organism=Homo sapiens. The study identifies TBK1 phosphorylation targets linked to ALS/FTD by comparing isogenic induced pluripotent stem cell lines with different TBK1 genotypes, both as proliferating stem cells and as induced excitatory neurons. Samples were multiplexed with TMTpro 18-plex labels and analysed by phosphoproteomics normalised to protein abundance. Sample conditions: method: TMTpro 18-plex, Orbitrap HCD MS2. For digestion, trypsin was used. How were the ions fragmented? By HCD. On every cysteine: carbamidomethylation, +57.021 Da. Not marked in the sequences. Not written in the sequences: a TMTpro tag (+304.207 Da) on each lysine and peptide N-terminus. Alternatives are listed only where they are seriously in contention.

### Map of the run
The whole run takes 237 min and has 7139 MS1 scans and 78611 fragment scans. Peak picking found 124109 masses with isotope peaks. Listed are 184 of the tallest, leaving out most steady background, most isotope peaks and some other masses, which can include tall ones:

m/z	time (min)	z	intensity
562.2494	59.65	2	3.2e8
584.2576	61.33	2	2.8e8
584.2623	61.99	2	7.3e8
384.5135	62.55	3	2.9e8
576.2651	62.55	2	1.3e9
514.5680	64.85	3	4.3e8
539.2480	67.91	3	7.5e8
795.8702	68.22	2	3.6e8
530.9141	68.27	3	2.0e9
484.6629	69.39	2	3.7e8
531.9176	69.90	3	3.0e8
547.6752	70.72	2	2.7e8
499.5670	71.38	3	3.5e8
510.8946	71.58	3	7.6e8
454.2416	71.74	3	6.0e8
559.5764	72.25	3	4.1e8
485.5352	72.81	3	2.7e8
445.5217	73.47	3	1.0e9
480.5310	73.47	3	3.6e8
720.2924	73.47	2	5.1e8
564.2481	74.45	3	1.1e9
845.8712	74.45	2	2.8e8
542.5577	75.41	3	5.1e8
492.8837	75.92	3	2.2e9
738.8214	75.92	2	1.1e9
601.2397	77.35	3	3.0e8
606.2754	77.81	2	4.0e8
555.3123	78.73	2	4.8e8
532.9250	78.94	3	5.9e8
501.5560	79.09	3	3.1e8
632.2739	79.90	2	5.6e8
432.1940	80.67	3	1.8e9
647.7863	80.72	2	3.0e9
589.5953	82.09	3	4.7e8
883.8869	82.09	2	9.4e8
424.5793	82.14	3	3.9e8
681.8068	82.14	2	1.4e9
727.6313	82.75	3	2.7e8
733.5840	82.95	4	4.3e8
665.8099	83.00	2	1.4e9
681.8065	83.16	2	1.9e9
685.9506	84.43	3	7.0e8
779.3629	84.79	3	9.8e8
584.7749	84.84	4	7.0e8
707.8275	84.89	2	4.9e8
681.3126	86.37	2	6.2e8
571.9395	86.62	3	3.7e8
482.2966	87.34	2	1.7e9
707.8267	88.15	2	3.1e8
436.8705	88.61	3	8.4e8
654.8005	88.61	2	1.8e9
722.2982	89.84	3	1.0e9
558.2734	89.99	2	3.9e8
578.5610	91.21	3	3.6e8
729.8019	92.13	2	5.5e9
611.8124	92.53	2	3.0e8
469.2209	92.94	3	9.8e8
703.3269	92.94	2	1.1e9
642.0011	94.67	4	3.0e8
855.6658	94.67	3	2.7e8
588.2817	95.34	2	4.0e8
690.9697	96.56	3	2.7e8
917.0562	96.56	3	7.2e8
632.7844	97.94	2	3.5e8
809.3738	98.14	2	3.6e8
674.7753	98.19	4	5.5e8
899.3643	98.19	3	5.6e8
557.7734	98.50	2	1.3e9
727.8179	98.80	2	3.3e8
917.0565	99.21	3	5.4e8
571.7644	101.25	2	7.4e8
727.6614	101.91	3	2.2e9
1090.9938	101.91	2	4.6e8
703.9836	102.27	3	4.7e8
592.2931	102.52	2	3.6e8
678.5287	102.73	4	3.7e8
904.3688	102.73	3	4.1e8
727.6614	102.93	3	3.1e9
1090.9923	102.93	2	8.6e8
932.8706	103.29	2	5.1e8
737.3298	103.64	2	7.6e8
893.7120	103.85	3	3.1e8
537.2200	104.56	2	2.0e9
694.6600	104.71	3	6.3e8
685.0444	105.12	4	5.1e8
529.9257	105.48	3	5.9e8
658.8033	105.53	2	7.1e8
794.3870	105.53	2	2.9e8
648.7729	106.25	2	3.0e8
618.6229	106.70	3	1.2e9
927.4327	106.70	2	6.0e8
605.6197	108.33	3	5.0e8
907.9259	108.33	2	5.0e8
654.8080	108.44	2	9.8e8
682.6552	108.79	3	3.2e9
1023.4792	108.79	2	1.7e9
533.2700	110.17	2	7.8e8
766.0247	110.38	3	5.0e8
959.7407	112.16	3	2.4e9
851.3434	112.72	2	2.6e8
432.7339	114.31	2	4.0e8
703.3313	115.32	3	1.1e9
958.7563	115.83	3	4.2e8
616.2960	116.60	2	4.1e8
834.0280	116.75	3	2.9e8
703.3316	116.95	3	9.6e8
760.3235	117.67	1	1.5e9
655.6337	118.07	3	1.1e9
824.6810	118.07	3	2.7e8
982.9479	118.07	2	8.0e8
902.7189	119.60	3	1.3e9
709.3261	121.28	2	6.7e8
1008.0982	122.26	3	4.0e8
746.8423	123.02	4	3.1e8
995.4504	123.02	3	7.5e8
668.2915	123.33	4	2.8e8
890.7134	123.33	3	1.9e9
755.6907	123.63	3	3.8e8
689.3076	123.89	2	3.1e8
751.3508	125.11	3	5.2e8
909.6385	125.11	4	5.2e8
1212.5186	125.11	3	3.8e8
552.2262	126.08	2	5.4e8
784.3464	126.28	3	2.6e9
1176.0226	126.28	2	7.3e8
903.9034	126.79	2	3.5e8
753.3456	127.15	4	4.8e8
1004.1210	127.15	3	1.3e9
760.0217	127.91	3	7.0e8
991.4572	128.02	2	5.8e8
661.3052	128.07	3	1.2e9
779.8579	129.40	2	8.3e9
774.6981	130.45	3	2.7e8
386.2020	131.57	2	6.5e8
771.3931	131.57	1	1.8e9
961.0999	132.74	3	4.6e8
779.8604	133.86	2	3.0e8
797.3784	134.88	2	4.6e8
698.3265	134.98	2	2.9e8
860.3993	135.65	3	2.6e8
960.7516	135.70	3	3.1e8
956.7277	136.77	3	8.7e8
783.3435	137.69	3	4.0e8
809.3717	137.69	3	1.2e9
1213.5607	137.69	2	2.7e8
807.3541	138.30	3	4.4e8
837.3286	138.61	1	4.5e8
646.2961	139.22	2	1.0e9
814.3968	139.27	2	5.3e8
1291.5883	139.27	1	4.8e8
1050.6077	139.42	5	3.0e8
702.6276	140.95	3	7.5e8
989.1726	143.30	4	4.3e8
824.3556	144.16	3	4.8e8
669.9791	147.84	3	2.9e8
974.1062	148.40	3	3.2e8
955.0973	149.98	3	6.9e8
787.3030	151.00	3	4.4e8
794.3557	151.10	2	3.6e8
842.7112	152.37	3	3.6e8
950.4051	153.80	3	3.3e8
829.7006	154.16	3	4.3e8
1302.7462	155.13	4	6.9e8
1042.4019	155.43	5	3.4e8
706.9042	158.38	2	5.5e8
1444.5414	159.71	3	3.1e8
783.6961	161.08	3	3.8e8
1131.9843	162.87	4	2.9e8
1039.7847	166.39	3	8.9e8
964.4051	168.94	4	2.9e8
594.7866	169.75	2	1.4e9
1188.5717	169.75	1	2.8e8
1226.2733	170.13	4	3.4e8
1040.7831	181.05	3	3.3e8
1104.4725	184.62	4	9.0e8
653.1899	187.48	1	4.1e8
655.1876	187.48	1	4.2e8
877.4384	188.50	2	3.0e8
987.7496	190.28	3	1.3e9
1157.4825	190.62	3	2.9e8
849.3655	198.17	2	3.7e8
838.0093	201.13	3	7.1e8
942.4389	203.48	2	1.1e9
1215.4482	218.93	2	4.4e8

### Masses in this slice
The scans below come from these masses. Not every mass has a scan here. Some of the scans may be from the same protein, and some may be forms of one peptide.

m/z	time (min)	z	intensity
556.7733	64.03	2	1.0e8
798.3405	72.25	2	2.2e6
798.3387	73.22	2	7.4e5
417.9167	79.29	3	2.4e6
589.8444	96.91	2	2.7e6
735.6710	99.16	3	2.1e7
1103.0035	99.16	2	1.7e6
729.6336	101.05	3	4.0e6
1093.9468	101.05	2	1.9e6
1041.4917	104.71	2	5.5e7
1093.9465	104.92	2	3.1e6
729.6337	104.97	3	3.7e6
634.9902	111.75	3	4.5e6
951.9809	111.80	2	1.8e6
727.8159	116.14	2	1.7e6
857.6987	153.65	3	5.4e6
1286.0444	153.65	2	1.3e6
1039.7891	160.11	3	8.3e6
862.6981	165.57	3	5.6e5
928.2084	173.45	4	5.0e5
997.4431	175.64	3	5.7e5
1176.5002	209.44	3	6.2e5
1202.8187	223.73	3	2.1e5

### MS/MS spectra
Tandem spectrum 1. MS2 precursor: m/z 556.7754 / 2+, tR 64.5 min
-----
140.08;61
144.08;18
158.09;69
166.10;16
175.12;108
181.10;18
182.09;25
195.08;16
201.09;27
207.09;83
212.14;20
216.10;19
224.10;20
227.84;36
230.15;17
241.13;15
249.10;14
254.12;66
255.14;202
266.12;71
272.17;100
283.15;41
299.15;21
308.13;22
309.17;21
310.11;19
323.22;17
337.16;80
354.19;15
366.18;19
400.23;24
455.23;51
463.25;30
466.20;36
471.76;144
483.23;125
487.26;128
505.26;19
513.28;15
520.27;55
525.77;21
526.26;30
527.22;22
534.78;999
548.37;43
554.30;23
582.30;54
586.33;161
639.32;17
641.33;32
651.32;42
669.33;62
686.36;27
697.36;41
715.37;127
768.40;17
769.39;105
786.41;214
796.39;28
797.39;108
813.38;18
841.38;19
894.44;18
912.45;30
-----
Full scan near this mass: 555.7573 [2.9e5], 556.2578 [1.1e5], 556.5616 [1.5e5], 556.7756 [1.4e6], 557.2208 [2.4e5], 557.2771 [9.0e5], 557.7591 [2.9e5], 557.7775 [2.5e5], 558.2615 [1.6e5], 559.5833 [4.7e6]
Fragment matches: 255.14 -> y_2-NH3+, 487.26 -> y_4+, 175.12 -> y_1+, 272.17 -> y_2+, 158.09 -> y_1-NH3+, 641.33 -> y_6+, 400.23 -> y_3+, 841.38 -> b_5+, 813.38 -> a_5+
Peptide: S(ph)GPSQPR
Estimated confidence: good
Alternatives: S(ph)SNPAPR (speculative)

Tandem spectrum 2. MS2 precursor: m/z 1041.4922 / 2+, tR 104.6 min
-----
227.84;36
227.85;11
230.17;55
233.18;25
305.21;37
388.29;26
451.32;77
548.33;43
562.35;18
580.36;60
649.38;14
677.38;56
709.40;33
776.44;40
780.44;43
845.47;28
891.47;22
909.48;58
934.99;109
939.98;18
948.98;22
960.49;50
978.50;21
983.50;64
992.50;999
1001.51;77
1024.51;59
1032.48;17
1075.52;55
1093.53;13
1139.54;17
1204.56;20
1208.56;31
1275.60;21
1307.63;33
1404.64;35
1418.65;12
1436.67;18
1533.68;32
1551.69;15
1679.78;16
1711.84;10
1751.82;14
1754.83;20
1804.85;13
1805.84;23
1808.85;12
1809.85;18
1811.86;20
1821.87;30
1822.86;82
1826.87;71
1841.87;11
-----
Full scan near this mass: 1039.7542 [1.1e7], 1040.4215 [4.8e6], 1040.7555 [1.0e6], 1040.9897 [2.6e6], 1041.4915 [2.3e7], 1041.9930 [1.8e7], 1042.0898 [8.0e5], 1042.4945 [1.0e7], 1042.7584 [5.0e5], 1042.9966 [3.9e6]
Fragment matches: 992.50 -> prec-H3PO4++, 451.32 -> y_1+, 580.36 -> y_2+, 780.44 -> y_4+, 305.21 -> intact tag, 1404.64 -> b_9-H3PO4+, 709.40 -> y_3+, 1533.68 -> b_10-H3PO4+, 1275.60 -> b_8-H3PO4+, 1204.56 -> b_7-H3PO4+, 562.35 -> y_2-H2O+, 1032.48 -> prec-H2O++
Peptide: ET(ph)LS(ph)LT(ph)LAEEK
Estimated confidence: tentative

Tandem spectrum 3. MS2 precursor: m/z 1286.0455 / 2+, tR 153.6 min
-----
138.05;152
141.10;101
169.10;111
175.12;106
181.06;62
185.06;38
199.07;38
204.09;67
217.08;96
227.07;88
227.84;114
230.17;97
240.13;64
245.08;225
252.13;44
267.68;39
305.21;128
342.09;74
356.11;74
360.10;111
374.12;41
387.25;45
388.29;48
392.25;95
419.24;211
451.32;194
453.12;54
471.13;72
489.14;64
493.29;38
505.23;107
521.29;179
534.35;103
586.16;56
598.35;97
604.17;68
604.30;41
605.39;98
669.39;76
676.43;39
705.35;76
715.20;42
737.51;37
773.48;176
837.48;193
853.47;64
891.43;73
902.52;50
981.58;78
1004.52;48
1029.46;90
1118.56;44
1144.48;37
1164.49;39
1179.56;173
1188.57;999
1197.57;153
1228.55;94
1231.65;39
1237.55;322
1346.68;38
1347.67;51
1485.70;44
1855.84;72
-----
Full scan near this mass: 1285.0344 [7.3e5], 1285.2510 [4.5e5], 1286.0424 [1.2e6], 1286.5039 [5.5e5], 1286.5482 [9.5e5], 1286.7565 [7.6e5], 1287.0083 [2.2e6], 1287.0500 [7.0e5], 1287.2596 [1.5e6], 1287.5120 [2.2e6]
Fragment matches: 521.29 -> b_2+, 305.21 -> intact tag, 505.23 -> y_5+, 175.12 -> y_1+, 392.25 -> b_1+, 705.35 -> y_7+, 891.43 -> b_6+, 1347.67 -> b_10+ iso1, 1004.52 -> b_7+, 1118.56 -> b_8+, 604.30 -> y_6+, 1231.65 -> b_9+, 493.29 -> a_2+, 1346.68 -> b_10+
Peptide: SEPSGEINIDS(ph)S(ph)GETVGSGER
Estimated confidence: fair
Alternatives: SEPSGEINIDS(ph)SGET(ph)VGSGER (speculative); SEPSGEINIDSS(ph)GET(ph)VGSGER (speculative)

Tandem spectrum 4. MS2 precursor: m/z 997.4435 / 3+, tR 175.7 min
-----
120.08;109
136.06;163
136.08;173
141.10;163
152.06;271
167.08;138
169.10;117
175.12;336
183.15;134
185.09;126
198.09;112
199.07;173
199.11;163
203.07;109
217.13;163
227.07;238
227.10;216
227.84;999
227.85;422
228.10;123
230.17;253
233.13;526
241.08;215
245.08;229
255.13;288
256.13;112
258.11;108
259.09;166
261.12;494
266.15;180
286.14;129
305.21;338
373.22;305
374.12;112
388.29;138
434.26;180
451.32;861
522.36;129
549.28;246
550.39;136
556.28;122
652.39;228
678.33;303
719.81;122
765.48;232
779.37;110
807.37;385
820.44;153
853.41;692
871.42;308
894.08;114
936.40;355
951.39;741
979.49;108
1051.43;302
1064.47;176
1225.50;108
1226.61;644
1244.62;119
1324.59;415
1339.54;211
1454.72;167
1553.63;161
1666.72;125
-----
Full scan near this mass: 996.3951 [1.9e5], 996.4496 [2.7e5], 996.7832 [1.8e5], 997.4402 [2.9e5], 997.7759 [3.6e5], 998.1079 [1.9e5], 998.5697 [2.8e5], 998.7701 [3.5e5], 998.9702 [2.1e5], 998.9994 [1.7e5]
Fragment matches: 951.39 -> y_8+, 853.41 -> y_8-H3PO4+, 1226.61 -> y_11-H3PO4+, 1324.59 -> y_11+, 807.37 -> b_4+, 936.40 -> b_5+, 305.21 -> intact tag, 175.12 -> y_1+, 373.22 -> y_3+, 678.33 -> b_3+, 1051.43 -> b_6+, 549.28 -> b_2+, 1339.54 -> b_9+, 434.26 -> b_1+, 1064.47 -> y_9+, 136.08 -> immonium Y, 1454.72 -> y_13-H3PO4+, 1553.63 -> b_11+, 1666.72 -> b_12+, 556.28 -> y_5-H3PO4+, 374.12 -> int. DEE, 779.37 -> a_4+, 1225.50 -> b_8+
Peptide: EDEEEDSSNVDLPYIPAENS(ph)PTR
Estimated confidence: firm

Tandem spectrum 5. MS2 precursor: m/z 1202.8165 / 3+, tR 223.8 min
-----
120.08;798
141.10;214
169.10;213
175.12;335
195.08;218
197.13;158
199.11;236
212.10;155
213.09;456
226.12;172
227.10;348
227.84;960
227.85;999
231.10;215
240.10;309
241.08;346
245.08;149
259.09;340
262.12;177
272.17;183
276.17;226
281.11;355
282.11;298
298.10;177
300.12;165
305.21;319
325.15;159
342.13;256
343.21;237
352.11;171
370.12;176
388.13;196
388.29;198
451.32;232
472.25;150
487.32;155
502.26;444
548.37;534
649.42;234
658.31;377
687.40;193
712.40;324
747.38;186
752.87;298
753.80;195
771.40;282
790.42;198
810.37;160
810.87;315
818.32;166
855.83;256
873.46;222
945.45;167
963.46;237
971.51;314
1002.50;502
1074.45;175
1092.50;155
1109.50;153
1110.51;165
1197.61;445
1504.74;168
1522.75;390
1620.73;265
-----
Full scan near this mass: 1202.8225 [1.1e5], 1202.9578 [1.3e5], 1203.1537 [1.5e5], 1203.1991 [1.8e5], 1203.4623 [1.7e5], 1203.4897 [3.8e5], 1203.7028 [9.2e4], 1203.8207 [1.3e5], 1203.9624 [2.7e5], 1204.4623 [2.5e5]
Fragment matches: 1197.61 -> y_11+, 658.31 -> y_6+, 175.12 -> y_1+, 305.21 -> intact tag, 971.51 -> y_9+, 771.40 -> y_7+, 343.21 -> y_3+, 272.17 -> y_2+, 810.37 -> y_15++, 472.25 -> y_4+
Peptide: M(ox)ES(ph)DEDSDS(ph)PDSIVPASS(ph)PESILGEEAPR
Estimated confidence: speculative
Alternatives: M(ox)ES(ph)DEDS(ph)DSPDSIVPASS(ph)PESILGEEAPR (speculative); M(ox)ESDEDS(ph)DS(ph)PDSIVPASS(ph)PESILGEEAPR (speculative); M(ox)ES(ph)DEDSDS(ph)PDSIVPAS(ph)SPESILGEEAPR (speculative)

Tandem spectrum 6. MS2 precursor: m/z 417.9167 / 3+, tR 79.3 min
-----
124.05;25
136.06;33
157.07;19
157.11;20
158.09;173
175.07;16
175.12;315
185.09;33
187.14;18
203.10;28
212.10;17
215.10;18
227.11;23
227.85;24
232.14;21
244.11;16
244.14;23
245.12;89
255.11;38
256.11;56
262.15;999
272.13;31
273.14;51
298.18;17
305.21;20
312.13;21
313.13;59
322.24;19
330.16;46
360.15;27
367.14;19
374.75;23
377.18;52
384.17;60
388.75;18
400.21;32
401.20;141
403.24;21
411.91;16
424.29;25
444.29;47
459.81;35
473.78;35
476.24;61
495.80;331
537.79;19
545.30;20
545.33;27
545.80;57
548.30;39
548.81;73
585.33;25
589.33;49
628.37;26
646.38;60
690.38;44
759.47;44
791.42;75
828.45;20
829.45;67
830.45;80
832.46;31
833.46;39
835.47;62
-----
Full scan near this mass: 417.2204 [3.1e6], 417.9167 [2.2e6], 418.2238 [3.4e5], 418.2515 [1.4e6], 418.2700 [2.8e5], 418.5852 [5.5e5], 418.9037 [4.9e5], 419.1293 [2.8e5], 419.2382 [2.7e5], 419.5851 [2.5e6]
Fragment matches: 262.15 -> y_2+, 495.80 -> b_6++, 175.12 -> y_1+, 158.09 -> y_1-NH3+, 245.12 -> y_2-NH3+, 791.42 -> y_7+, 476.24 -> y_4+, 646.38 -> b_3-NH3+, 377.18 -> y_3+, 589.33 -> y_5+, 690.38 -> y_6+, 759.47 -> b_4-NH3+, 185.09 -> int. TT-H2O, 203.10 -> int. TT, 545.33 -> b_2-NH3+, 360.15 -> y_3-NH3+, 244.14 -> y_2-H2O+, 157.11 -> y_1-H2O+, 305.21 -> intact tag, 388.75 -> b_4++, 215.10 -> int. VD, 411.91 -> prec-H2O+++
Peptide: RTTLVDSR
Estimated confidence: firm

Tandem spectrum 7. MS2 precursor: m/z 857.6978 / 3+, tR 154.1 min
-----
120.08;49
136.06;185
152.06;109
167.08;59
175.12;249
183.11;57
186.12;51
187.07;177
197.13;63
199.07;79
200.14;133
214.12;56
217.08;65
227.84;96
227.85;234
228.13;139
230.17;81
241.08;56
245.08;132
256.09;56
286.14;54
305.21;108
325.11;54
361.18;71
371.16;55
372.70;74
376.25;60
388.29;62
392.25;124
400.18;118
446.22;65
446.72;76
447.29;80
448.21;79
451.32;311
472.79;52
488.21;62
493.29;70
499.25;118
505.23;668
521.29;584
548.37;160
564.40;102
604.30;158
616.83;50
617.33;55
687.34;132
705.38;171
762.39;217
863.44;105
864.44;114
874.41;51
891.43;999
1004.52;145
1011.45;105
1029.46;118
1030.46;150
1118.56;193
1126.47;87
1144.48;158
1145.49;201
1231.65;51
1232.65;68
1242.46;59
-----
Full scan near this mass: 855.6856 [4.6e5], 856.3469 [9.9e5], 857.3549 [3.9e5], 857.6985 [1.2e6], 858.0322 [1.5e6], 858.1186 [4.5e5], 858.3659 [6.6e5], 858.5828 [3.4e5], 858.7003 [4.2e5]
Fragment matches: 891.43 -> b_6+, 505.23 -> y_5+, 521.29 -> b_2+, 175.12 -> y_1+, 762.39 -> b_5+, 1118.56 -> b_8+, 187.07 -> int. GE, 705.38 -> b_4+, 604.30 -> y_6+, 1004.52 -> b_7+, 228.13 -> int. IN, 200.14 -> int. IN-CO, 687.34 -> y_7-H3PO4+, 392.25 -> b_1+, 864.44 -> a_6+ iso1, 305.21 -> intact tag, 863.44 -> a_6+, 448.21 -> y_4+, 361.18 -> y_3+, 493.29 -> a_2+, 1232.65 -> b_9+ iso1, 488.21 -> y_5-NH3+, 1242.46 -> y_12-H3PO4+, 371.16 -> int. EPSG, 1231.65 -> b_9+
Peptide: SEPSGEINIDSS(ph)GET(ph)VGSGER
Estimated confidence: tentative
Alternatives: SEPSGEINIDS(ph)SGET(ph)VGSGER (speculative); SEPSGEINIDS(ph)S(ph)GETVGSGER (speculative)

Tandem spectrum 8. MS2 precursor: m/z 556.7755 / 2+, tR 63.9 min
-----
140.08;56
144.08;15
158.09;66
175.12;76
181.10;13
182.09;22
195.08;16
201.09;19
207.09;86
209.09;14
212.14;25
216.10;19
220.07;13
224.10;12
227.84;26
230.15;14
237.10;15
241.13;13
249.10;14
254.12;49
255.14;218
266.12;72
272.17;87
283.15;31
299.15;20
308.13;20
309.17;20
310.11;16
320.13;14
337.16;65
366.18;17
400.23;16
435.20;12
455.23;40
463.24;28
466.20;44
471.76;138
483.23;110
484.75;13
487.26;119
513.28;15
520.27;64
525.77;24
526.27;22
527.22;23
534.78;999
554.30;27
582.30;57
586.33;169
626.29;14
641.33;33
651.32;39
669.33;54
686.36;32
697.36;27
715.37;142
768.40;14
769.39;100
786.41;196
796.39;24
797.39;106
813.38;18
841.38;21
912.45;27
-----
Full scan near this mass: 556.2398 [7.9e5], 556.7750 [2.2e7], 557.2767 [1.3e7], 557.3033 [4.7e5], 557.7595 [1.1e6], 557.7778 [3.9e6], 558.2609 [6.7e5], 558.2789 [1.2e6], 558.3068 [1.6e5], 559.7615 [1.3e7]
The same precursor as scan 1. Shared peaks include scan 1's b_5+, y_1+, y_2+, y_3+, y_4+ and y_6+.
Fragment matches: 255.14 -> y_2-NH3+, 487.26 -> y_4+, 272.17 -> y_2+, 175.12 -> y_1+, 158.09 -> y_1-NH3+, 641.33 -> y_6+, 841.38 -> b_5+, 813.38 -> a_5+, 400.23 -> y_3+, 626.29 -> b_3+
Peptide: S(ph)GPSQPR
Estimated confidence: good

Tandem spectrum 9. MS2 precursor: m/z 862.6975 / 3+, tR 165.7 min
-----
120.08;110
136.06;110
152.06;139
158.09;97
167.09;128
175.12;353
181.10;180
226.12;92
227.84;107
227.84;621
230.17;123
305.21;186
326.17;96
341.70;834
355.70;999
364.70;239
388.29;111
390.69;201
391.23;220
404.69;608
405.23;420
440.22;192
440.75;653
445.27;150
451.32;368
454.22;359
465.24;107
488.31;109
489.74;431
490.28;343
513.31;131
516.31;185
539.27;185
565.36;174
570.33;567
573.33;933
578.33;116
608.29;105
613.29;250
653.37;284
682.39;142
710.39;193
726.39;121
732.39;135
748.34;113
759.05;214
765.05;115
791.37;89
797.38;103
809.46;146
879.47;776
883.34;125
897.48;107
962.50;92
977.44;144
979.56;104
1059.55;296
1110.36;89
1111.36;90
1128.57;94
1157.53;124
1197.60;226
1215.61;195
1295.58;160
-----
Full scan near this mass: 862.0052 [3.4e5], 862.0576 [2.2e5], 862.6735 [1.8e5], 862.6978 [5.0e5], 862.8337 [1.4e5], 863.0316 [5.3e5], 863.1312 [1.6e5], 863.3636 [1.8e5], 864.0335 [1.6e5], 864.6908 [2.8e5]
Fragment matches: 355.70 -> b_5-H3PO4++, 573.33 -> b_4-H3PO4+, 879.47 -> y_8-H3PO4+, 440.75 -> b_7-H3PO4++, 404.69 -> b_5++, 570.33 -> y_5+, 489.74 -> b_7++, 405.23 -> b_6-H3PO4++, 454.22 -> b_6++, 175.12 -> y_1+, 490.28 -> b_8-H3PO4++, 653.37 -> y_6-H3PO4+, 710.39 -> b_5-H3PO4+, 305.21 -> intact tag, 516.31 -> b_3-H3PO4+, 539.27 -> b_8++, 445.27 -> b_2-H3PO4+, 809.46 -> b_6-H3PO4+, 977.44 -> y_8+, 513.31 -> y_4+, 1157.53 -> y_10-H3PO4+, 979.56 -> b_8-H3PO4+, 158.09 -> y_1-NH3+
Peptide: AS(ph)AGHVAVSS(ph)PT(ph)PET(ph)GPLQR
Estimated confidence: fair
Alternatives: AS(ph)AGHVAVS(ph)SPT(ph)PET(ph)GPLQR (speculative)

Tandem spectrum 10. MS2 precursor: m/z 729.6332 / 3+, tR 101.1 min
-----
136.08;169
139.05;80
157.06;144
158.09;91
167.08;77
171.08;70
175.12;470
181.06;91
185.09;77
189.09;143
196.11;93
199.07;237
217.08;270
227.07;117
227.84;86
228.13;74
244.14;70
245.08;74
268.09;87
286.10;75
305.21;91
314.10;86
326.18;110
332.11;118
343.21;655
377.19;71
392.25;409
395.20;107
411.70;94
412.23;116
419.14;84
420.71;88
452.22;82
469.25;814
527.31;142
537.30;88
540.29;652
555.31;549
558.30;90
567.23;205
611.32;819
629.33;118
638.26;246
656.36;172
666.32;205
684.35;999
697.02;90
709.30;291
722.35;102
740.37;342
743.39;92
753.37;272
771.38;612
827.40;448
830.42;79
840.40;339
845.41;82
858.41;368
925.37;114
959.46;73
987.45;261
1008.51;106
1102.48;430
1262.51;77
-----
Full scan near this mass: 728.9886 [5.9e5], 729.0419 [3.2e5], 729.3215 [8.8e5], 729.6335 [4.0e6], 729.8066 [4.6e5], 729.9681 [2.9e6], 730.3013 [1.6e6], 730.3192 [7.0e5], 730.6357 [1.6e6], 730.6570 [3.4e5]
Fragment matches: 684.35 -> b_3+, 611.32 -> y_7-H3PO4+, 469.25 -> y_5-H3PO4+, 343.21 -> y_3+, 540.29 -> y_6-H3PO4+, 771.38 -> b_4+, 555.31 -> b_2+, 175.12 -> y_1+, 827.40 -> y_9-H3PO4+, 1102.48 -> b_7+, 392.25 -> b_1+, 858.41 -> b_5+, 740.37 -> y_8-H3PO4+, 840.40 -> b_5-H2O+, 709.30 -> y_7+, 753.37 -> b_4-H2O+, 217.08 -> int. ES, 987.45 -> b_6+, 638.26 -> y_6+, 199.07 -> int. ES-H2O, 567.23 -> y_5+, 656.36 -> a_3+, 136.08 -> immonium Y, 189.09 -> int. ES-CO, 527.31 -> a_2+, 332.11 -> int. SED, 227.07 -> int. ED-H2O, 412.23 -> y_4-H3PO4+, 925.37 -> y_9+, 326.18 -> y_3-NH3+, 743.39 -> a_4+, 305.21 -> intact tag, 158.09 -> y_1-NH3+, 537.30 -> b_2-H2O+, 314.10 -> int. SED-H2O, 419.14 -> int. SSED, 830.42 -> a_5+, 1262.51 -> b_8+, 245.08 -> int. ED, 959.46 -> a_6+
Peptide: SYESSEDCSEAAGS(ph)PAR
Estimated confidence: firm

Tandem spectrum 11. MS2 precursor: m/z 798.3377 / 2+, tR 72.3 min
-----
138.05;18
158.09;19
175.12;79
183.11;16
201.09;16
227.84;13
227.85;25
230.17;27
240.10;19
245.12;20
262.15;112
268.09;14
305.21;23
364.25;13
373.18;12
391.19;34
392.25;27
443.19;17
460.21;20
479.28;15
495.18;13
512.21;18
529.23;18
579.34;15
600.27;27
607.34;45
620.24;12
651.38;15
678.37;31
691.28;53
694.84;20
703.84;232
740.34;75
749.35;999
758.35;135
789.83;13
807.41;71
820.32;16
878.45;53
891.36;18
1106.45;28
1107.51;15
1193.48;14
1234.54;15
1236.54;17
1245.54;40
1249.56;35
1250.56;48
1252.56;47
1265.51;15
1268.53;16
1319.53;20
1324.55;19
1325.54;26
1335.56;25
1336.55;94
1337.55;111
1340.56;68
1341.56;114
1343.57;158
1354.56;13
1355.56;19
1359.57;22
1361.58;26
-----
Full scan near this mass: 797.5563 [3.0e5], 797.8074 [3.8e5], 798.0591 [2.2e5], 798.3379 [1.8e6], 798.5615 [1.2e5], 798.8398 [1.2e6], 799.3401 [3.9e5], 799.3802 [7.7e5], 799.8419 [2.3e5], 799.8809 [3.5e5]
Fragment matches: 749.35 -> prec-H3PO4++, 262.15 -> y_2+, 175.12 -> y_1+, 807.41 -> b_5+, 878.45 -> b_6+, 691.28 -> y_6-H3PO4+, 607.34 -> b_3+, 391.19 -> y_3+, 678.37 -> b_4+, 1106.45 -> y_10-H3PO4+, 392.25 -> b_1+, 305.21 -> intact tag, 245.12 -> y_2-NH3+, 460.21 -> y_4-H3PO4+, 158.09 -> y_1-NH3+, 891.36 -> y_8-H3PO4+, 1236.54 -> b_9-H3PO4+, 820.32 -> y_7-H3PO4+, 201.09 -> int. AE, 479.28 -> b_2+, 1107.51 -> b_8-H3PO4+, 579.34 -> a_3+, 789.83 -> prec-NH3++, 364.25 -> a_1+, 620.24 -> y_5-H3PO4+, 373.18 -> y_3-H2O+
Peptide: SSQAEACS(ph)ESR
Estimated confidence: firm

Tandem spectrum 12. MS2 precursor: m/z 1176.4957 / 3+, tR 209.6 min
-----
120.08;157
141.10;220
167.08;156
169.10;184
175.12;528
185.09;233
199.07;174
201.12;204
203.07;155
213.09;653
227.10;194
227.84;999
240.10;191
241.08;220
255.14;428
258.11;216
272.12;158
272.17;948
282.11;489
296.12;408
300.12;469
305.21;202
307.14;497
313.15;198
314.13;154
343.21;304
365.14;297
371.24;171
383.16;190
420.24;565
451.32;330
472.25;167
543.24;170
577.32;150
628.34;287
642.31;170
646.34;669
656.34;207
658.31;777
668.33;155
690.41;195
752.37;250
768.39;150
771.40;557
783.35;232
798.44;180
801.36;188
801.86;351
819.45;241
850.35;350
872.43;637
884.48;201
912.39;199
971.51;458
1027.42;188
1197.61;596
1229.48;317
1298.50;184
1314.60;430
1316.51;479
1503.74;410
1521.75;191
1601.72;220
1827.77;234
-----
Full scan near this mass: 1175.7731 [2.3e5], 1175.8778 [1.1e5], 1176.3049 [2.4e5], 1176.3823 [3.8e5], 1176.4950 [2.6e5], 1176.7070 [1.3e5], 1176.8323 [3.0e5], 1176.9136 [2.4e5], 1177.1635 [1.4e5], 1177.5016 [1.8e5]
Fragment matches: 272.17 -> y_2+, 658.31 -> y_6+, 1197.61 -> y_11+, 771.40 -> y_7+, 175.12 -> y_1+, 282.11 -> int. DSP-H2O, 1316.51 -> b_9+, 300.12 -> int. DSP, 971.51 -> y_9+, 255.14 -> y_2-NH3+, 296.12 -> int. PES-H2O, 801.86 -> y_15-H3PO4++ iso1, 850.35 -> y_15++, 1229.48 -> b_8+, 343.21 -> y_3+, 1827.77 -> b_14+, 783.35 -> b_4+, 1601.72 -> y_15-H3PO4+, 305.21 -> intact tag, 884.48 -> y_8+, 912.39 -> b_5+, 1027.42 -> b_6+, 801.36 -> y_15-H3PO4++, 1298.50 -> b_9-H2O+, 472.25 -> y_4+, 668.33 -> b_3+, 314.13 -> int. PES
Peptide: M(ox)ESDEDSDSPDSIVPAS(ph)S(ph)PESILGEEAPR isolated at M+1
Estimated confidence: firm

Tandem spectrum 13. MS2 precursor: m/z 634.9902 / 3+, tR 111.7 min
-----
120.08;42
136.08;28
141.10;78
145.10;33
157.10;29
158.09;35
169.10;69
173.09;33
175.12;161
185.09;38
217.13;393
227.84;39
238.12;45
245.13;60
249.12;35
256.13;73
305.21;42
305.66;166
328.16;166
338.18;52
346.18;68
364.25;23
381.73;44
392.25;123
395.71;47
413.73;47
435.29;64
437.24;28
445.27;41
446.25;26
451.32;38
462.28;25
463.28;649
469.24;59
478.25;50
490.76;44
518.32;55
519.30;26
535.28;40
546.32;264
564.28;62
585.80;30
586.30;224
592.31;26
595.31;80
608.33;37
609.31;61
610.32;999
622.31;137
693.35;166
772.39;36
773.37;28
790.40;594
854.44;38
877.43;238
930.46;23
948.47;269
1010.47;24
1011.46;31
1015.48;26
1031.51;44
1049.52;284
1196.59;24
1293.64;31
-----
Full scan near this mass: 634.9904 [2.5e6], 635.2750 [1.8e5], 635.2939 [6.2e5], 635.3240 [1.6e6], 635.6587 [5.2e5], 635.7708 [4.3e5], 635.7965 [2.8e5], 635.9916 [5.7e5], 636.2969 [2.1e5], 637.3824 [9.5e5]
Fragment matches: 610.32 -> b_3+, 463.28 -> b_2+, 790.40 -> y_8+, 217.13 -> int. PF-CO, 1049.52 -> y_11+, 948.47 -> y_10+, 546.32 -> b_3-CH4SO+, 877.43 -> y_9+, 693.35 -> y_7+, 328.16 -> int. PFT-H2O, 175.12 -> y_1+, 622.31 -> y_6+, 392.25 -> b_1+, 141.10 -> int. PA-CO, 256.13 -> int. ASP, 169.10 -> int. PA, 346.18 -> int. PFT, 435.29 -> a_2+, 245.13 -> int. PF, 395.71 -> y_8++, 238.12 -> int. ASP-H2O, 1031.51 -> y_11-H2O+, 305.21 -> intact tag, 120.08 -> immonium F, 445.27 -> b_2-H2O+, 535.28 -> y_5+, 854.44 -> b_5+, 185.09 -> int. SP, 772.39 -> y_8-H2O+, 158.09 -> y_1-NH3+, 249.12 -> int. FT, 173.09 -> int. TA, 145.10 -> int. TA-CO, 1293.64 -> y_13+, 157.10 -> int. SP-CO, 773.37 -> y_8-NH3+, 592.31 -> b_3-H2O+, 1196.59 -> y_12+, 364.25 -> a_1+, 930.46 -> y_10-H2O+
Peptide: SAM(ox)PFTASPASSTTAR
Estimated confidence: firm

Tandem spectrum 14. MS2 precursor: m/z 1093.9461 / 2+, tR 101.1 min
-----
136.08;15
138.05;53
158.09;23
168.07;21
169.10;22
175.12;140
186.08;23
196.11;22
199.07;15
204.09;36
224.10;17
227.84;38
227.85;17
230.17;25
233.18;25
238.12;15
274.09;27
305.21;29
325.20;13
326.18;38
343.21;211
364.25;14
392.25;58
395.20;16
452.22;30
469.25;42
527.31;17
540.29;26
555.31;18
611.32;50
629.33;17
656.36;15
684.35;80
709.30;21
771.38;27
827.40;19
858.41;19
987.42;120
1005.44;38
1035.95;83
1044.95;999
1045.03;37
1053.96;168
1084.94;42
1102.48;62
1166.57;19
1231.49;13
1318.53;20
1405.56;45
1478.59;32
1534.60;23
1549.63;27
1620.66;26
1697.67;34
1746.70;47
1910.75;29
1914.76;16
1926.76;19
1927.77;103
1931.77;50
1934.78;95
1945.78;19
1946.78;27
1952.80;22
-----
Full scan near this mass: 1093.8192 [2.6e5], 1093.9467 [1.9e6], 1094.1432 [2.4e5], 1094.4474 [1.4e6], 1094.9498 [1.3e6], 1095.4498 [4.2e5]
The same neutral mass as scan 10, at another charge and at about the same time. Recurring here: that scan's b_2+, b_3+, b_4+, b_5+, b_7+, y_1+, y_3+ and y_7+.
Fragment matches: 1044.95 -> prec-H3PO4++, 343.21 -> y_3+, 175.12 -> y_1+, 987.42 -> y_10-H3PO4+, 684.35 -> b_3+, 1102.48 -> b_7+, 392.25 -> b_1+, 611.32 -> y_7-H3PO4+, 1746.70 -> b_14-H3PO4+, 1405.56 -> y_14-H3PO4+, 469.25 -> y_5-H3PO4+, 1084.94 -> prec-H2O++, 326.18 -> y_3-NH3+, 1697.67 -> y_16-H3PO4+, 1478.59 -> b_10+, 305.21 -> intact tag, 1549.63 -> b_11+, 771.38 -> b_4+, 540.29 -> y_6-H3PO4+, 1620.66 -> b_12+, 1534.60 -> y_15-H3PO4+, 158.09 -> y_1-NH3+, 169.10 -> int. PA, 709.30 -> y_7+, 1318.53 -> y_13-H3PO4+, 827.40 -> y_9-H3PO4+, 858.41 -> b_5+, 555.31 -> b_2+, 527.31 -> a_2+, 136.08 -> immonium Y, 656.36 -> a_3+, 364.25 -> a_1+, 325.20 -> y_3-H2O+, 1231.49 -> y_12-H3PO4+
Peptide: SYESSEDCSEAAGS(ph)PAR
Estimated confidence: firm

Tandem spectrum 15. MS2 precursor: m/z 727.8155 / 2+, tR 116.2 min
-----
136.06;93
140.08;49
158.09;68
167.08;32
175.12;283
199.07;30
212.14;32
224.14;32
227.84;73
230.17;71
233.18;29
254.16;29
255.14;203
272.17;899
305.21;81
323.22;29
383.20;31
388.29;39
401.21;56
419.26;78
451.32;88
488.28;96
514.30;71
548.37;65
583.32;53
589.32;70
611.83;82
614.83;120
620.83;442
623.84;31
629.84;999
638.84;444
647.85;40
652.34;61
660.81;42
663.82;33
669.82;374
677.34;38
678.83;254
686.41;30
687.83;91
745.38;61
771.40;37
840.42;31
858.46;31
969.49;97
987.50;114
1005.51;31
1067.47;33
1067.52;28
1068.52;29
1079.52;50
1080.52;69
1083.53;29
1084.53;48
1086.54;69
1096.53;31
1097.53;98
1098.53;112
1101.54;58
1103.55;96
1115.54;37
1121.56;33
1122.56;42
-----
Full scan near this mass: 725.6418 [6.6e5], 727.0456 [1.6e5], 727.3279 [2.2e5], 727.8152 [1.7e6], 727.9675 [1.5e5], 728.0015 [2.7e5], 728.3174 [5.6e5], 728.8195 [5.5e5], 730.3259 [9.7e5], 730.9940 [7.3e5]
Fragment matches: 272.17 -> y_2+, 175.12 -> y_1+, 678.83 -> prec-H3PO4++, 255.14 -> y_2-NH3+, 488.28 -> b_2-H3PO4+, 305.21 -> intact tag, 419.26 -> b_1+, 514.30 -> y_4+, 589.32 -> b_3-H3PO4+, 158.09 -> y_1-NH3+, 401.21 -> y_3+, 583.32 -> y_5-H3PO4+, 771.40 -> y_7-H3PO4+, 383.20 -> y_3-H2O+, 254.16 -> y_2-H2O+
Peptide: NS(ph)TSS(ph)IEPR
Estimated confidence: good
Alternatives: NS(ph)TS(ph)SIEPR (speculative)

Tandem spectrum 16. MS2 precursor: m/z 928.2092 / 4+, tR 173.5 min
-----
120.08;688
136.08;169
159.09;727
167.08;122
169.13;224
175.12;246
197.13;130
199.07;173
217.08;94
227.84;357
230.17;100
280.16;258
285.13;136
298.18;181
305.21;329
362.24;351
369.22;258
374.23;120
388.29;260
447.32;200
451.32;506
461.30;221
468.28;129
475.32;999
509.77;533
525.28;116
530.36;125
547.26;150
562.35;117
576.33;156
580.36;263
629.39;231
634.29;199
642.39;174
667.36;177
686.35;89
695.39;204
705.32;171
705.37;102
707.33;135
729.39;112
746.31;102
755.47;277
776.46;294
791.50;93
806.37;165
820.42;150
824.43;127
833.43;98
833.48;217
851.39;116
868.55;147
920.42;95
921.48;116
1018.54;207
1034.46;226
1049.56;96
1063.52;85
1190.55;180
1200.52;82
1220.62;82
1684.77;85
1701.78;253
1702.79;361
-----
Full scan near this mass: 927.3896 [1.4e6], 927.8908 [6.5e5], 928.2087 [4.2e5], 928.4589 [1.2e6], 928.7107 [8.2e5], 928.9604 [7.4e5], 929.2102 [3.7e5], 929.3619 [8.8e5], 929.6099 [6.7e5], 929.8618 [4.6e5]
Fragment matches: 475.32 -> b_2+, 120.08 -> immonium F, 1702.79 -> y_18+ iso1, 362.24 -> b_1+, 305.21 -> intact tag, 776.46 -> b_5+, 280.16 -> int. PVT-H2O, 1701.78 -> y_18+, 175.12 -> y_1+, 629.39 -> b_4+, 1034.46 -> y_10+, 833.48 -> b_6+, 447.32 -> a_2+, 634.29 -> y_6+, 298.18 -> int. PVT, 1190.55 -> y_12+, 705.32 -> y_7+, 136.08 -> immonium Y, 806.37 -> y_8+, 547.26 -> y_5+, 851.39 -> y_18++, 1049.56 -> b_8+, 920.42 -> y_9+, 1684.77 -> y_18-NH3+, 1220.62 -> b_10+
Peptide: GIPGFGN(deam)TGNISGAPVTYPSAGAQGVNNTASGNNSR
Estimated confidence: good

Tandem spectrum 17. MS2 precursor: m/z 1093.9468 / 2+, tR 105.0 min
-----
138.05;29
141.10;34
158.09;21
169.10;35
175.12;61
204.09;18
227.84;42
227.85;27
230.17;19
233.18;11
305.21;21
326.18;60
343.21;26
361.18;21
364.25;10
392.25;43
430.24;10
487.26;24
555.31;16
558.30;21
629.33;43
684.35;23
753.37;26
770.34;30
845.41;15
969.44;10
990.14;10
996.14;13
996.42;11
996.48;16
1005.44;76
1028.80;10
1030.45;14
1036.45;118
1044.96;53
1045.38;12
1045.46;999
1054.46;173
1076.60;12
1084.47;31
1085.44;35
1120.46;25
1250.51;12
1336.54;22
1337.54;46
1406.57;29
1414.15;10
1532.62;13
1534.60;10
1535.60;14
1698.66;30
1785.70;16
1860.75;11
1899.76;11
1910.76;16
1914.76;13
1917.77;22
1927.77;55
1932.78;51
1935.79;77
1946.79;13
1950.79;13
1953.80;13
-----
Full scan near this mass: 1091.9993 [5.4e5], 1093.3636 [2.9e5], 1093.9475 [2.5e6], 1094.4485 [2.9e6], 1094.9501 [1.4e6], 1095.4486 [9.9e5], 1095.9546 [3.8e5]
The same neutral mass as scan 10, at another charge, but 4 min later. A modification may sit on another residue here, which would move the fragments between the two sites. The peaks in common include scan 10's b_1+, b_2+, b_3+, y_1+ and y_3+.
Fragment matches: 1005.44 -> y_10+, 175.12 -> y_1+, 326.18 -> y_3-NH3+, 1044.96 -> prec-H3PO4++, 392.25 -> b_1+, 629.33 -> y_7+, 1084.47 -> b_7-H3PO4+, 753.37 -> b_4-H3PO4+, 343.21 -> y_3+, 1120.46 -> y_11+, 487.26 -> y_5+, 684.35 -> b_3+, 1336.54 -> y_13+, 158.09 -> y_1-NH3+, 305.21 -> intact tag, 558.30 -> y_6+, 555.31 -> b_2+, 845.41 -> y_9+, 1535.60 -> y_15-H3PO4+ iso1, 364.25 -> a_1+, 430.24 -> y_4+, 1534.60 -> y_15-H3PO4+, 969.44 -> b_6-H3PO4+
Peptide: SYES(ph)SEDCSEAAGSPAR
Estimated confidence: good

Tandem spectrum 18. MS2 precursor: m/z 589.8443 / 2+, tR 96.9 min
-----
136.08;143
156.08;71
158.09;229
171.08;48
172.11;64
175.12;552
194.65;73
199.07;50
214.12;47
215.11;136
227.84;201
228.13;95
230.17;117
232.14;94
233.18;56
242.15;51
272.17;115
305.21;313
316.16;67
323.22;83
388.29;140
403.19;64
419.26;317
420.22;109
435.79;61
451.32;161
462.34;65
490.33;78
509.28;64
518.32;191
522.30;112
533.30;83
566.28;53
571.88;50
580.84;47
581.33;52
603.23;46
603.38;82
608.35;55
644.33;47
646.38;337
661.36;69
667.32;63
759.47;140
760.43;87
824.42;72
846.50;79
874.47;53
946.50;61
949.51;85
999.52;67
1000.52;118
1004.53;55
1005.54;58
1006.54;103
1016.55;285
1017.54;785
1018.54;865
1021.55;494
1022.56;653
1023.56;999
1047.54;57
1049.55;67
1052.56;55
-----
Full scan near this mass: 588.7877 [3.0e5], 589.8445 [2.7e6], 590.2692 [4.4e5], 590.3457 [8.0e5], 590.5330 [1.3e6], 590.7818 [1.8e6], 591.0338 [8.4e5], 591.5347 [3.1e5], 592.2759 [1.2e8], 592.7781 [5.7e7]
Fragment matches: 175.12 -> y_1+, 646.38 -> b_3+, 419.26 -> b_1+, 305.21 -> intact tag, 158.09 -> y_1-NH3+, 518.32 -> b_2+, 759.47 -> b_4+, 215.11 -> y_2-NH3+, 420.22 -> y_4+, 232.14 -> y_2+, 760.43 -> y_7+, 533.30 -> y_5+, 846.50 -> b_5+, 490.33 -> a_2+, 661.36 -> y_6+, 316.16 -> y_3-NH3+, 403.19 -> y_4-NH3+, 581.33 -> prec-NH3++, 580.84 -> prec-H2O++, 644.33 -> y_6-NH3+
Peptide: NVQLSTGR
Estimated confidence: firm

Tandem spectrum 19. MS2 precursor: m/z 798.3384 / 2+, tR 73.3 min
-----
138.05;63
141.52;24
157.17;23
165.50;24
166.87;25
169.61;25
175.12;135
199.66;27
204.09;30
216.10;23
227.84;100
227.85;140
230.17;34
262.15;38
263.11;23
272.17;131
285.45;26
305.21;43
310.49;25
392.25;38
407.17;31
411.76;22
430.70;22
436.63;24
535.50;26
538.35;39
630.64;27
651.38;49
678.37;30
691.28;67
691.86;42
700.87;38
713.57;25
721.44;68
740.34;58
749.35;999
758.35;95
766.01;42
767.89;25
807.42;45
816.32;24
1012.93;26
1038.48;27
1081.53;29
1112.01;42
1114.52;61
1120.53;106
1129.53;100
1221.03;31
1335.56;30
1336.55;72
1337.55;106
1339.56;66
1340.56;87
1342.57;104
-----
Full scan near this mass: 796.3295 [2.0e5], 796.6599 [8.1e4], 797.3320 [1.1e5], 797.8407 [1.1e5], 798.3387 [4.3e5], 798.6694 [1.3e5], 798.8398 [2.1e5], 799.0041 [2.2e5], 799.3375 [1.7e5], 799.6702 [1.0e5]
Same precursor as scan 11. The peaks in common include scan 11's b_1+, b_4+, b_5+, y_1+ and y_2+.
Fragment matches: 749.35 -> prec-H3PO4++, 175.12 -> y_1+, 691.28 -> y_6-H3PO4+, 807.42 -> b_5+, 305.21 -> intact tag, 392.25 -> b_1+, 262.15 -> y_2+, 678.37 -> b_4+, 1038.48 -> b_7+
Peptide: SSQAEACS(ph)ESR
Estimated confidence: good
Alternatives: SSQAEACSES(ph)R (speculative)

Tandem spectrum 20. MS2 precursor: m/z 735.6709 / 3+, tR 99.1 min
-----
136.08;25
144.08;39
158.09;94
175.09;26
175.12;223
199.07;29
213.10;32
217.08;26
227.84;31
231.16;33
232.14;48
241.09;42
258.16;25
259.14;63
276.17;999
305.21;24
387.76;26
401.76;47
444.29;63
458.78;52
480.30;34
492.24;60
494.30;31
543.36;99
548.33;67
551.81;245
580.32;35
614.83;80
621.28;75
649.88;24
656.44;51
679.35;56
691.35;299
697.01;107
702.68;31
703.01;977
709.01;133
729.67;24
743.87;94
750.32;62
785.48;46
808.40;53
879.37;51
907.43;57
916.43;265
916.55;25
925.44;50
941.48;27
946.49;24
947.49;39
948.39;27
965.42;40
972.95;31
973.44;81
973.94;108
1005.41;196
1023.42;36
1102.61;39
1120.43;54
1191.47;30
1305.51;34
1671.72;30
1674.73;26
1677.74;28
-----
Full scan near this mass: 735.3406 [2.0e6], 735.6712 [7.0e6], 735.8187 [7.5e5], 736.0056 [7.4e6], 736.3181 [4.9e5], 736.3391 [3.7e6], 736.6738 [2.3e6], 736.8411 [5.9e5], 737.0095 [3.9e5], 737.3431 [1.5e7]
Fragment matches: 276.17 -> y_2+, 703.01 -> prec-H3PO4+++, 916.43 -> b_14-H3PO4++, 551.81 -> b_7++, 175.12 -> y_1+, 1005.41 -> y_9-H3PO4+, 543.36 -> b_2-NH3+, 158.09 -> y_1-NH3+, 743.87 -> b_11-H3PO4++, 614.83 -> b_9-H3PO4++, 621.28 -> y_5+, 259.14 -> y_2-NH3+, 750.32 -> y_6+, 492.24 -> y_4+, 679.35 -> b_10-H3PO4++, 1120.43 -> y_10-H3PO4+, 808.40 -> b_12-H3PO4++, 458.78 -> b_5++, 879.37 -> y_7+, 656.44 -> b_3-NH3+, 401.76 -> b_4++, 785.48 -> b_4-NH3+, 965.42 -> b_14++, 1102.61 -> b_7+, 580.32 -> b_8++, 1305.51 -> y_12-H3PO4+, 231.16 -> b_1++, 494.30 -> b_6++, 1191.47 -> y_11-H3PO4+, 199.07 -> int. TD-H2O, 948.39 -> y_8-H3PO4+, 217.08 -> int. TD, 916.55 -> b_5+, 258.16 -> y_2-H2O+, 729.67 -> prec-H2O+++, 305.21 -> intact tag
Peptide: RVIENADGS(ph)EEETDTR
Estimated confidence: firm

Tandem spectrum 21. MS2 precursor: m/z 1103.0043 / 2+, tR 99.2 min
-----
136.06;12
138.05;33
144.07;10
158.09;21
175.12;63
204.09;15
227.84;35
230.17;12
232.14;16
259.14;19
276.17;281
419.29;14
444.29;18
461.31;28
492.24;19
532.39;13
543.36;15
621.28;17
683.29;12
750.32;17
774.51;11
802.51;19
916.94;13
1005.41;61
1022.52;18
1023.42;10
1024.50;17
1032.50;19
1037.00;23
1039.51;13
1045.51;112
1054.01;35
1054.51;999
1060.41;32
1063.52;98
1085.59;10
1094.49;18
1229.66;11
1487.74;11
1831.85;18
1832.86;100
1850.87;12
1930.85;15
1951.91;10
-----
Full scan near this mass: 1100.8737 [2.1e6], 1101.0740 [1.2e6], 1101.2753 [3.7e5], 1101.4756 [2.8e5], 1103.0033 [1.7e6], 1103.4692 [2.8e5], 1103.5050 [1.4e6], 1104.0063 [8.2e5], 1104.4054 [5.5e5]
The same neutral mass as scan 20, in a different charge state and at about the same time. Recurring here: that scan's y_1+, y_2+, y_4+, y_5+ and y_6+.
Fragment matches: 276.17 -> y_2+, 175.12 -> y_1+, 1005.41 -> y_9-H3PO4+, 1054.01 -> prec-H3PO4++, 461.31 -> b_1+, 158.09 -> y_1-NH3+, 492.24 -> y_4+, 802.51 -> b_4+, 259.14 -> y_2-NH3+, 1094.49 -> prec-NH3++, 1831.85 -> b_14-H3PO4+, 750.32 -> y_6+, 621.28 -> y_5+, 543.36 -> b_2-NH3+, 532.39 -> a_2+, 774.51 -> a_4+, 1085.59 -> b_7-NH3+
Peptide: RVIENADGS(ph)EEETDTR
Estimated confidence: firm

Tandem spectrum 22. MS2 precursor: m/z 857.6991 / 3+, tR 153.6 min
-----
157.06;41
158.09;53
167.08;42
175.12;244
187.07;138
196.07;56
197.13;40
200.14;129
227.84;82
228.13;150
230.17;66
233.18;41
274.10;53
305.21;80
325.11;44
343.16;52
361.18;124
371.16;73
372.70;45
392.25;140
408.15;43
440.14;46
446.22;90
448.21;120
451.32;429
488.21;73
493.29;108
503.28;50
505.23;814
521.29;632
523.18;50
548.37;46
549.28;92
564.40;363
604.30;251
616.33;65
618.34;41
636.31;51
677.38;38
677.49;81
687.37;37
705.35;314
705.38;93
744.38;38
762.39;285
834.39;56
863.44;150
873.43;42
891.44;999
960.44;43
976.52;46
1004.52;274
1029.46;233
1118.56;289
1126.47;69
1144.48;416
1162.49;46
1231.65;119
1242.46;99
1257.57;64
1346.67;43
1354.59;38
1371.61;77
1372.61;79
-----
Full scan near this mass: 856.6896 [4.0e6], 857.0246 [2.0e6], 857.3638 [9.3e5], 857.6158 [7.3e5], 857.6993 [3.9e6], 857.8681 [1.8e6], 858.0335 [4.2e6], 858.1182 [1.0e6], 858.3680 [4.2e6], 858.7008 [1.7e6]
Fragment matches: 891.44 -> b_6+, 505.23 -> y_5+, 521.29 -> b_2+, 705.35 -> y_7+, 1118.56 -> b_8+, 762.39 -> b_5+, 1004.52 -> b_7+, 604.30 -> y_6+, 175.12 -> y_1+, 228.13 -> int. IN, 863.44 -> a_6+, 392.25 -> b_1+, 187.07 -> int. GE, 200.14 -> int. IN-CO, 361.18 -> y_3+, 448.21 -> y_4+, 1231.65 -> b_9+, 493.29 -> a_2+, 1242.46 -> y_12-H3PO4+, 705.38 -> b_4+, 305.21 -> intact tag, 488.21 -> y_5-NH3+, 371.16 -> int. EPSG, 834.39 -> y_8+, 274.10 -> int. SGE, 158.09 -> y_1-NH3+, 343.16 -> int. NID, 503.28 -> b_2-H2O+, 976.52 -> a_7+, 1346.67 -> b_10+, 960.44 -> y_10-H3PO4+, 873.43 -> b_6-H2O+, 618.34 -> b_3+, 677.38 -> a_4+, 744.38 -> b_5-H2O+, 687.37 -> b_4-H2O+
Peptide: SEPSGEINIDS(ph)S(ph)GETVGSGER
Estimated confidence: firm

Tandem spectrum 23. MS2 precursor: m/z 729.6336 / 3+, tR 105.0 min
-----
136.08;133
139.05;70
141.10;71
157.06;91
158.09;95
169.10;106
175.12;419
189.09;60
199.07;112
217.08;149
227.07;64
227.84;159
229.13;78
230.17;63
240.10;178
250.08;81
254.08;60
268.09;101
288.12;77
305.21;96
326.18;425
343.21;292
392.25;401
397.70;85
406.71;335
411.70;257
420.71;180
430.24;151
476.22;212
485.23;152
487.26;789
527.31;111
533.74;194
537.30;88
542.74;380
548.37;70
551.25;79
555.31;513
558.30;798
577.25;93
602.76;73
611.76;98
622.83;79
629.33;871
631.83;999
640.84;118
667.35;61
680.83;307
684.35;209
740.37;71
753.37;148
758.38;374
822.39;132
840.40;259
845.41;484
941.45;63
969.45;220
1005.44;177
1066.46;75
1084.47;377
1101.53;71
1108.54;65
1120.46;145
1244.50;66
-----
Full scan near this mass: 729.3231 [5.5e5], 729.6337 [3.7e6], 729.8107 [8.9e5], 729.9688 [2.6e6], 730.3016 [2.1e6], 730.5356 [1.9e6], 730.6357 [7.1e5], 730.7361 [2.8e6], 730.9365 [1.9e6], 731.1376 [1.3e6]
The same neutral mass as scan 17, in a different charge state and at about the same time. Recurring here: scan 17's y_3+, y_4+, y_5+, y_6+, y_7+, y_9+, y_10+ and y_11+.
Fragment matches: 629.33 -> y_7+, 558.30 -> y_6+, 487.26 -> y_5+, 555.31 -> b_2+, 845.41 -> y_9+, 326.18 -> y_3-NH3+, 175.12 -> y_1+, 392.25 -> b_1+, 1084.47 -> b_7-H3PO4+, 758.38 -> y_8+, 343.21 -> y_3+, 840.40 -> b_5-H3PO4+, 969.45 -> b_6-H3PO4+, 684.35 -> b_3+, 1005.44 -> y_10+, 430.24 -> y_4+, 217.08 -> int. SE, 753.37 -> b_4-H3PO4+, 1120.46 -> y_11+, 136.08 -> immonium Y, 199.07 -> int. SE-H2O, 527.31 -> a_2+, 169.10 -> int. PA, 305.21 -> intact tag, 158.09 -> y_1-NH3+, 537.30 -> b_2-H2O+, 229.13 -> y_2-NH3+, 288.12 -> int. SEA, 740.37 -> y_8-H2O+, 141.10 -> int. PA-CO, 1244.50 -> b_8-H3PO4+, 189.09 -> int. SE-CO
Peptide: SYES(ph)SEDCSEAAGSPAR
Estimated confidence: fair
Alternatives: SYESS(ph)EDCSEAAGSPAR (speculative)

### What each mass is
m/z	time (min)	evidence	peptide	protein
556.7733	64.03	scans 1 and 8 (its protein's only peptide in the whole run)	S(ph)GPSQPR	Putative uncharacterized protein MGC34800 (Q8N6K4) (rests on one peptide)
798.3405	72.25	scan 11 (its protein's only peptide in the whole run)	SSQAEACS(ph)ESR	DTL (rests on one peptide)
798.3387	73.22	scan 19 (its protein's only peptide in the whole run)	SSQAEACS(ph)ESR (site uncertain)	DTL (rests on one peptide)
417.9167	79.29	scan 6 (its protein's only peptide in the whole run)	RTTLVDSR	SEH1L (rests on one peptide)
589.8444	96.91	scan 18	NVQLSTGR	KMT2D
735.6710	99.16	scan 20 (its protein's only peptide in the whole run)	RVIENADGS(ph)EEETDTR	MYH11 (rests on one peptide)
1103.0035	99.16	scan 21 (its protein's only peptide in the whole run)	RVIENADGS(ph)EEETDTR	MYH11 (rests on one peptide)
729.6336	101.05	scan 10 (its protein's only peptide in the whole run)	SYESSEDCSEAAGS(ph)PAR	ALKBH5 (rests on one peptide)
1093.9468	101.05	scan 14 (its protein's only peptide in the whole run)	SYESSEDCSEAAGS(ph)PAR	ALKBH5 (rests on one peptide)
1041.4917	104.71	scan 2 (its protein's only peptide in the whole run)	ET(ph)LS(ph)LT(ph)LAEEK (only a guess)	CROCC2, if the peptide is right (rests on one peptide)
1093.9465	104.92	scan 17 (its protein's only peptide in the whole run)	SYES(ph)SEDCSEAAGSPAR	ALKBH5 (rests on one peptide)
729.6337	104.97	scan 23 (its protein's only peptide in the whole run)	SYES(ph)SEDCSEAAGSPAR (site uncertain)	ALKBH5 (rests on one peptide)
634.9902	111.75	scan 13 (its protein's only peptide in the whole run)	SAM(ox)PFTASPASSTTAR	PDLIM1 (rests on one peptide)
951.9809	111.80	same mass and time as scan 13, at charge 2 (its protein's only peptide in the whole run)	SAM(ox)PFTASPASSTTAR	PDLIM1 (rests on one peptide)
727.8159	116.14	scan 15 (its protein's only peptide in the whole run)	NS(ph)TSS(ph)IEPR (site uncertain)	MAP4K4 (or a close relative) (rests on one peptide)
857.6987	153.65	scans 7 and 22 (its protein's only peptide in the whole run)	SEPSGEINIDS(ph)S(ph)GETVGSGER	NCAPD3 (rests on one peptide)
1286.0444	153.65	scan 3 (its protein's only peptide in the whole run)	SEPSGEINIDS(ph)S(ph)GETVGSGER (site uncertain)	NCAPD3 (rests on one peptide)
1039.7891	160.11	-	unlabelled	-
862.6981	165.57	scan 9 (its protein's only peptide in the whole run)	AS(ph)AGHVAVSS(ph)PT(ph)PET(ph)GPLQR (site uncertain)	NCAPD3 (rests on one peptide)
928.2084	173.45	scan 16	GIPGFGN(deam)TGNISGAPVTYPSAGAQGVNNTASGNNSR	DDX42
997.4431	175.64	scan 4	EDEEEDSSNVDLPYIPAENS(ph)PTR	DDX42
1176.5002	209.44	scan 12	M(ox)ESDEDSDSPDSIVPAS(ph)S(ph)PESILGEEAPR isolated at M+1	KMT2D
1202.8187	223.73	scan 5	M(ox)ES(ph)DEDSDS(ph)PDSIVPASS(ph)PESILGEEAPR (only a guess)	KMT2D, if the peptide is right

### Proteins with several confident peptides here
- Scans 3, 7, 9 and 22: 2 peptides of Condensin-2 complex subunit D3 (NCAPD3, P42695). These scans cover residues 520-540 and 1320-1339 of its 1498 residues.
- Scans 4 and 16: 2 peptides of ATP-dependent RNA helicase DDX42 (DDX42, Q86XP3). These scans cover residues 77-99 and 762-797 of its 938 residues.
- Scans 12 and 18: 2 peptides of Histone-lysine N-methyltransferase 2D (KMT2D, O14686). These scans cover residues 4471-4478 and 4693-4721 of its 5537 residues. Scan 5 may belong here too.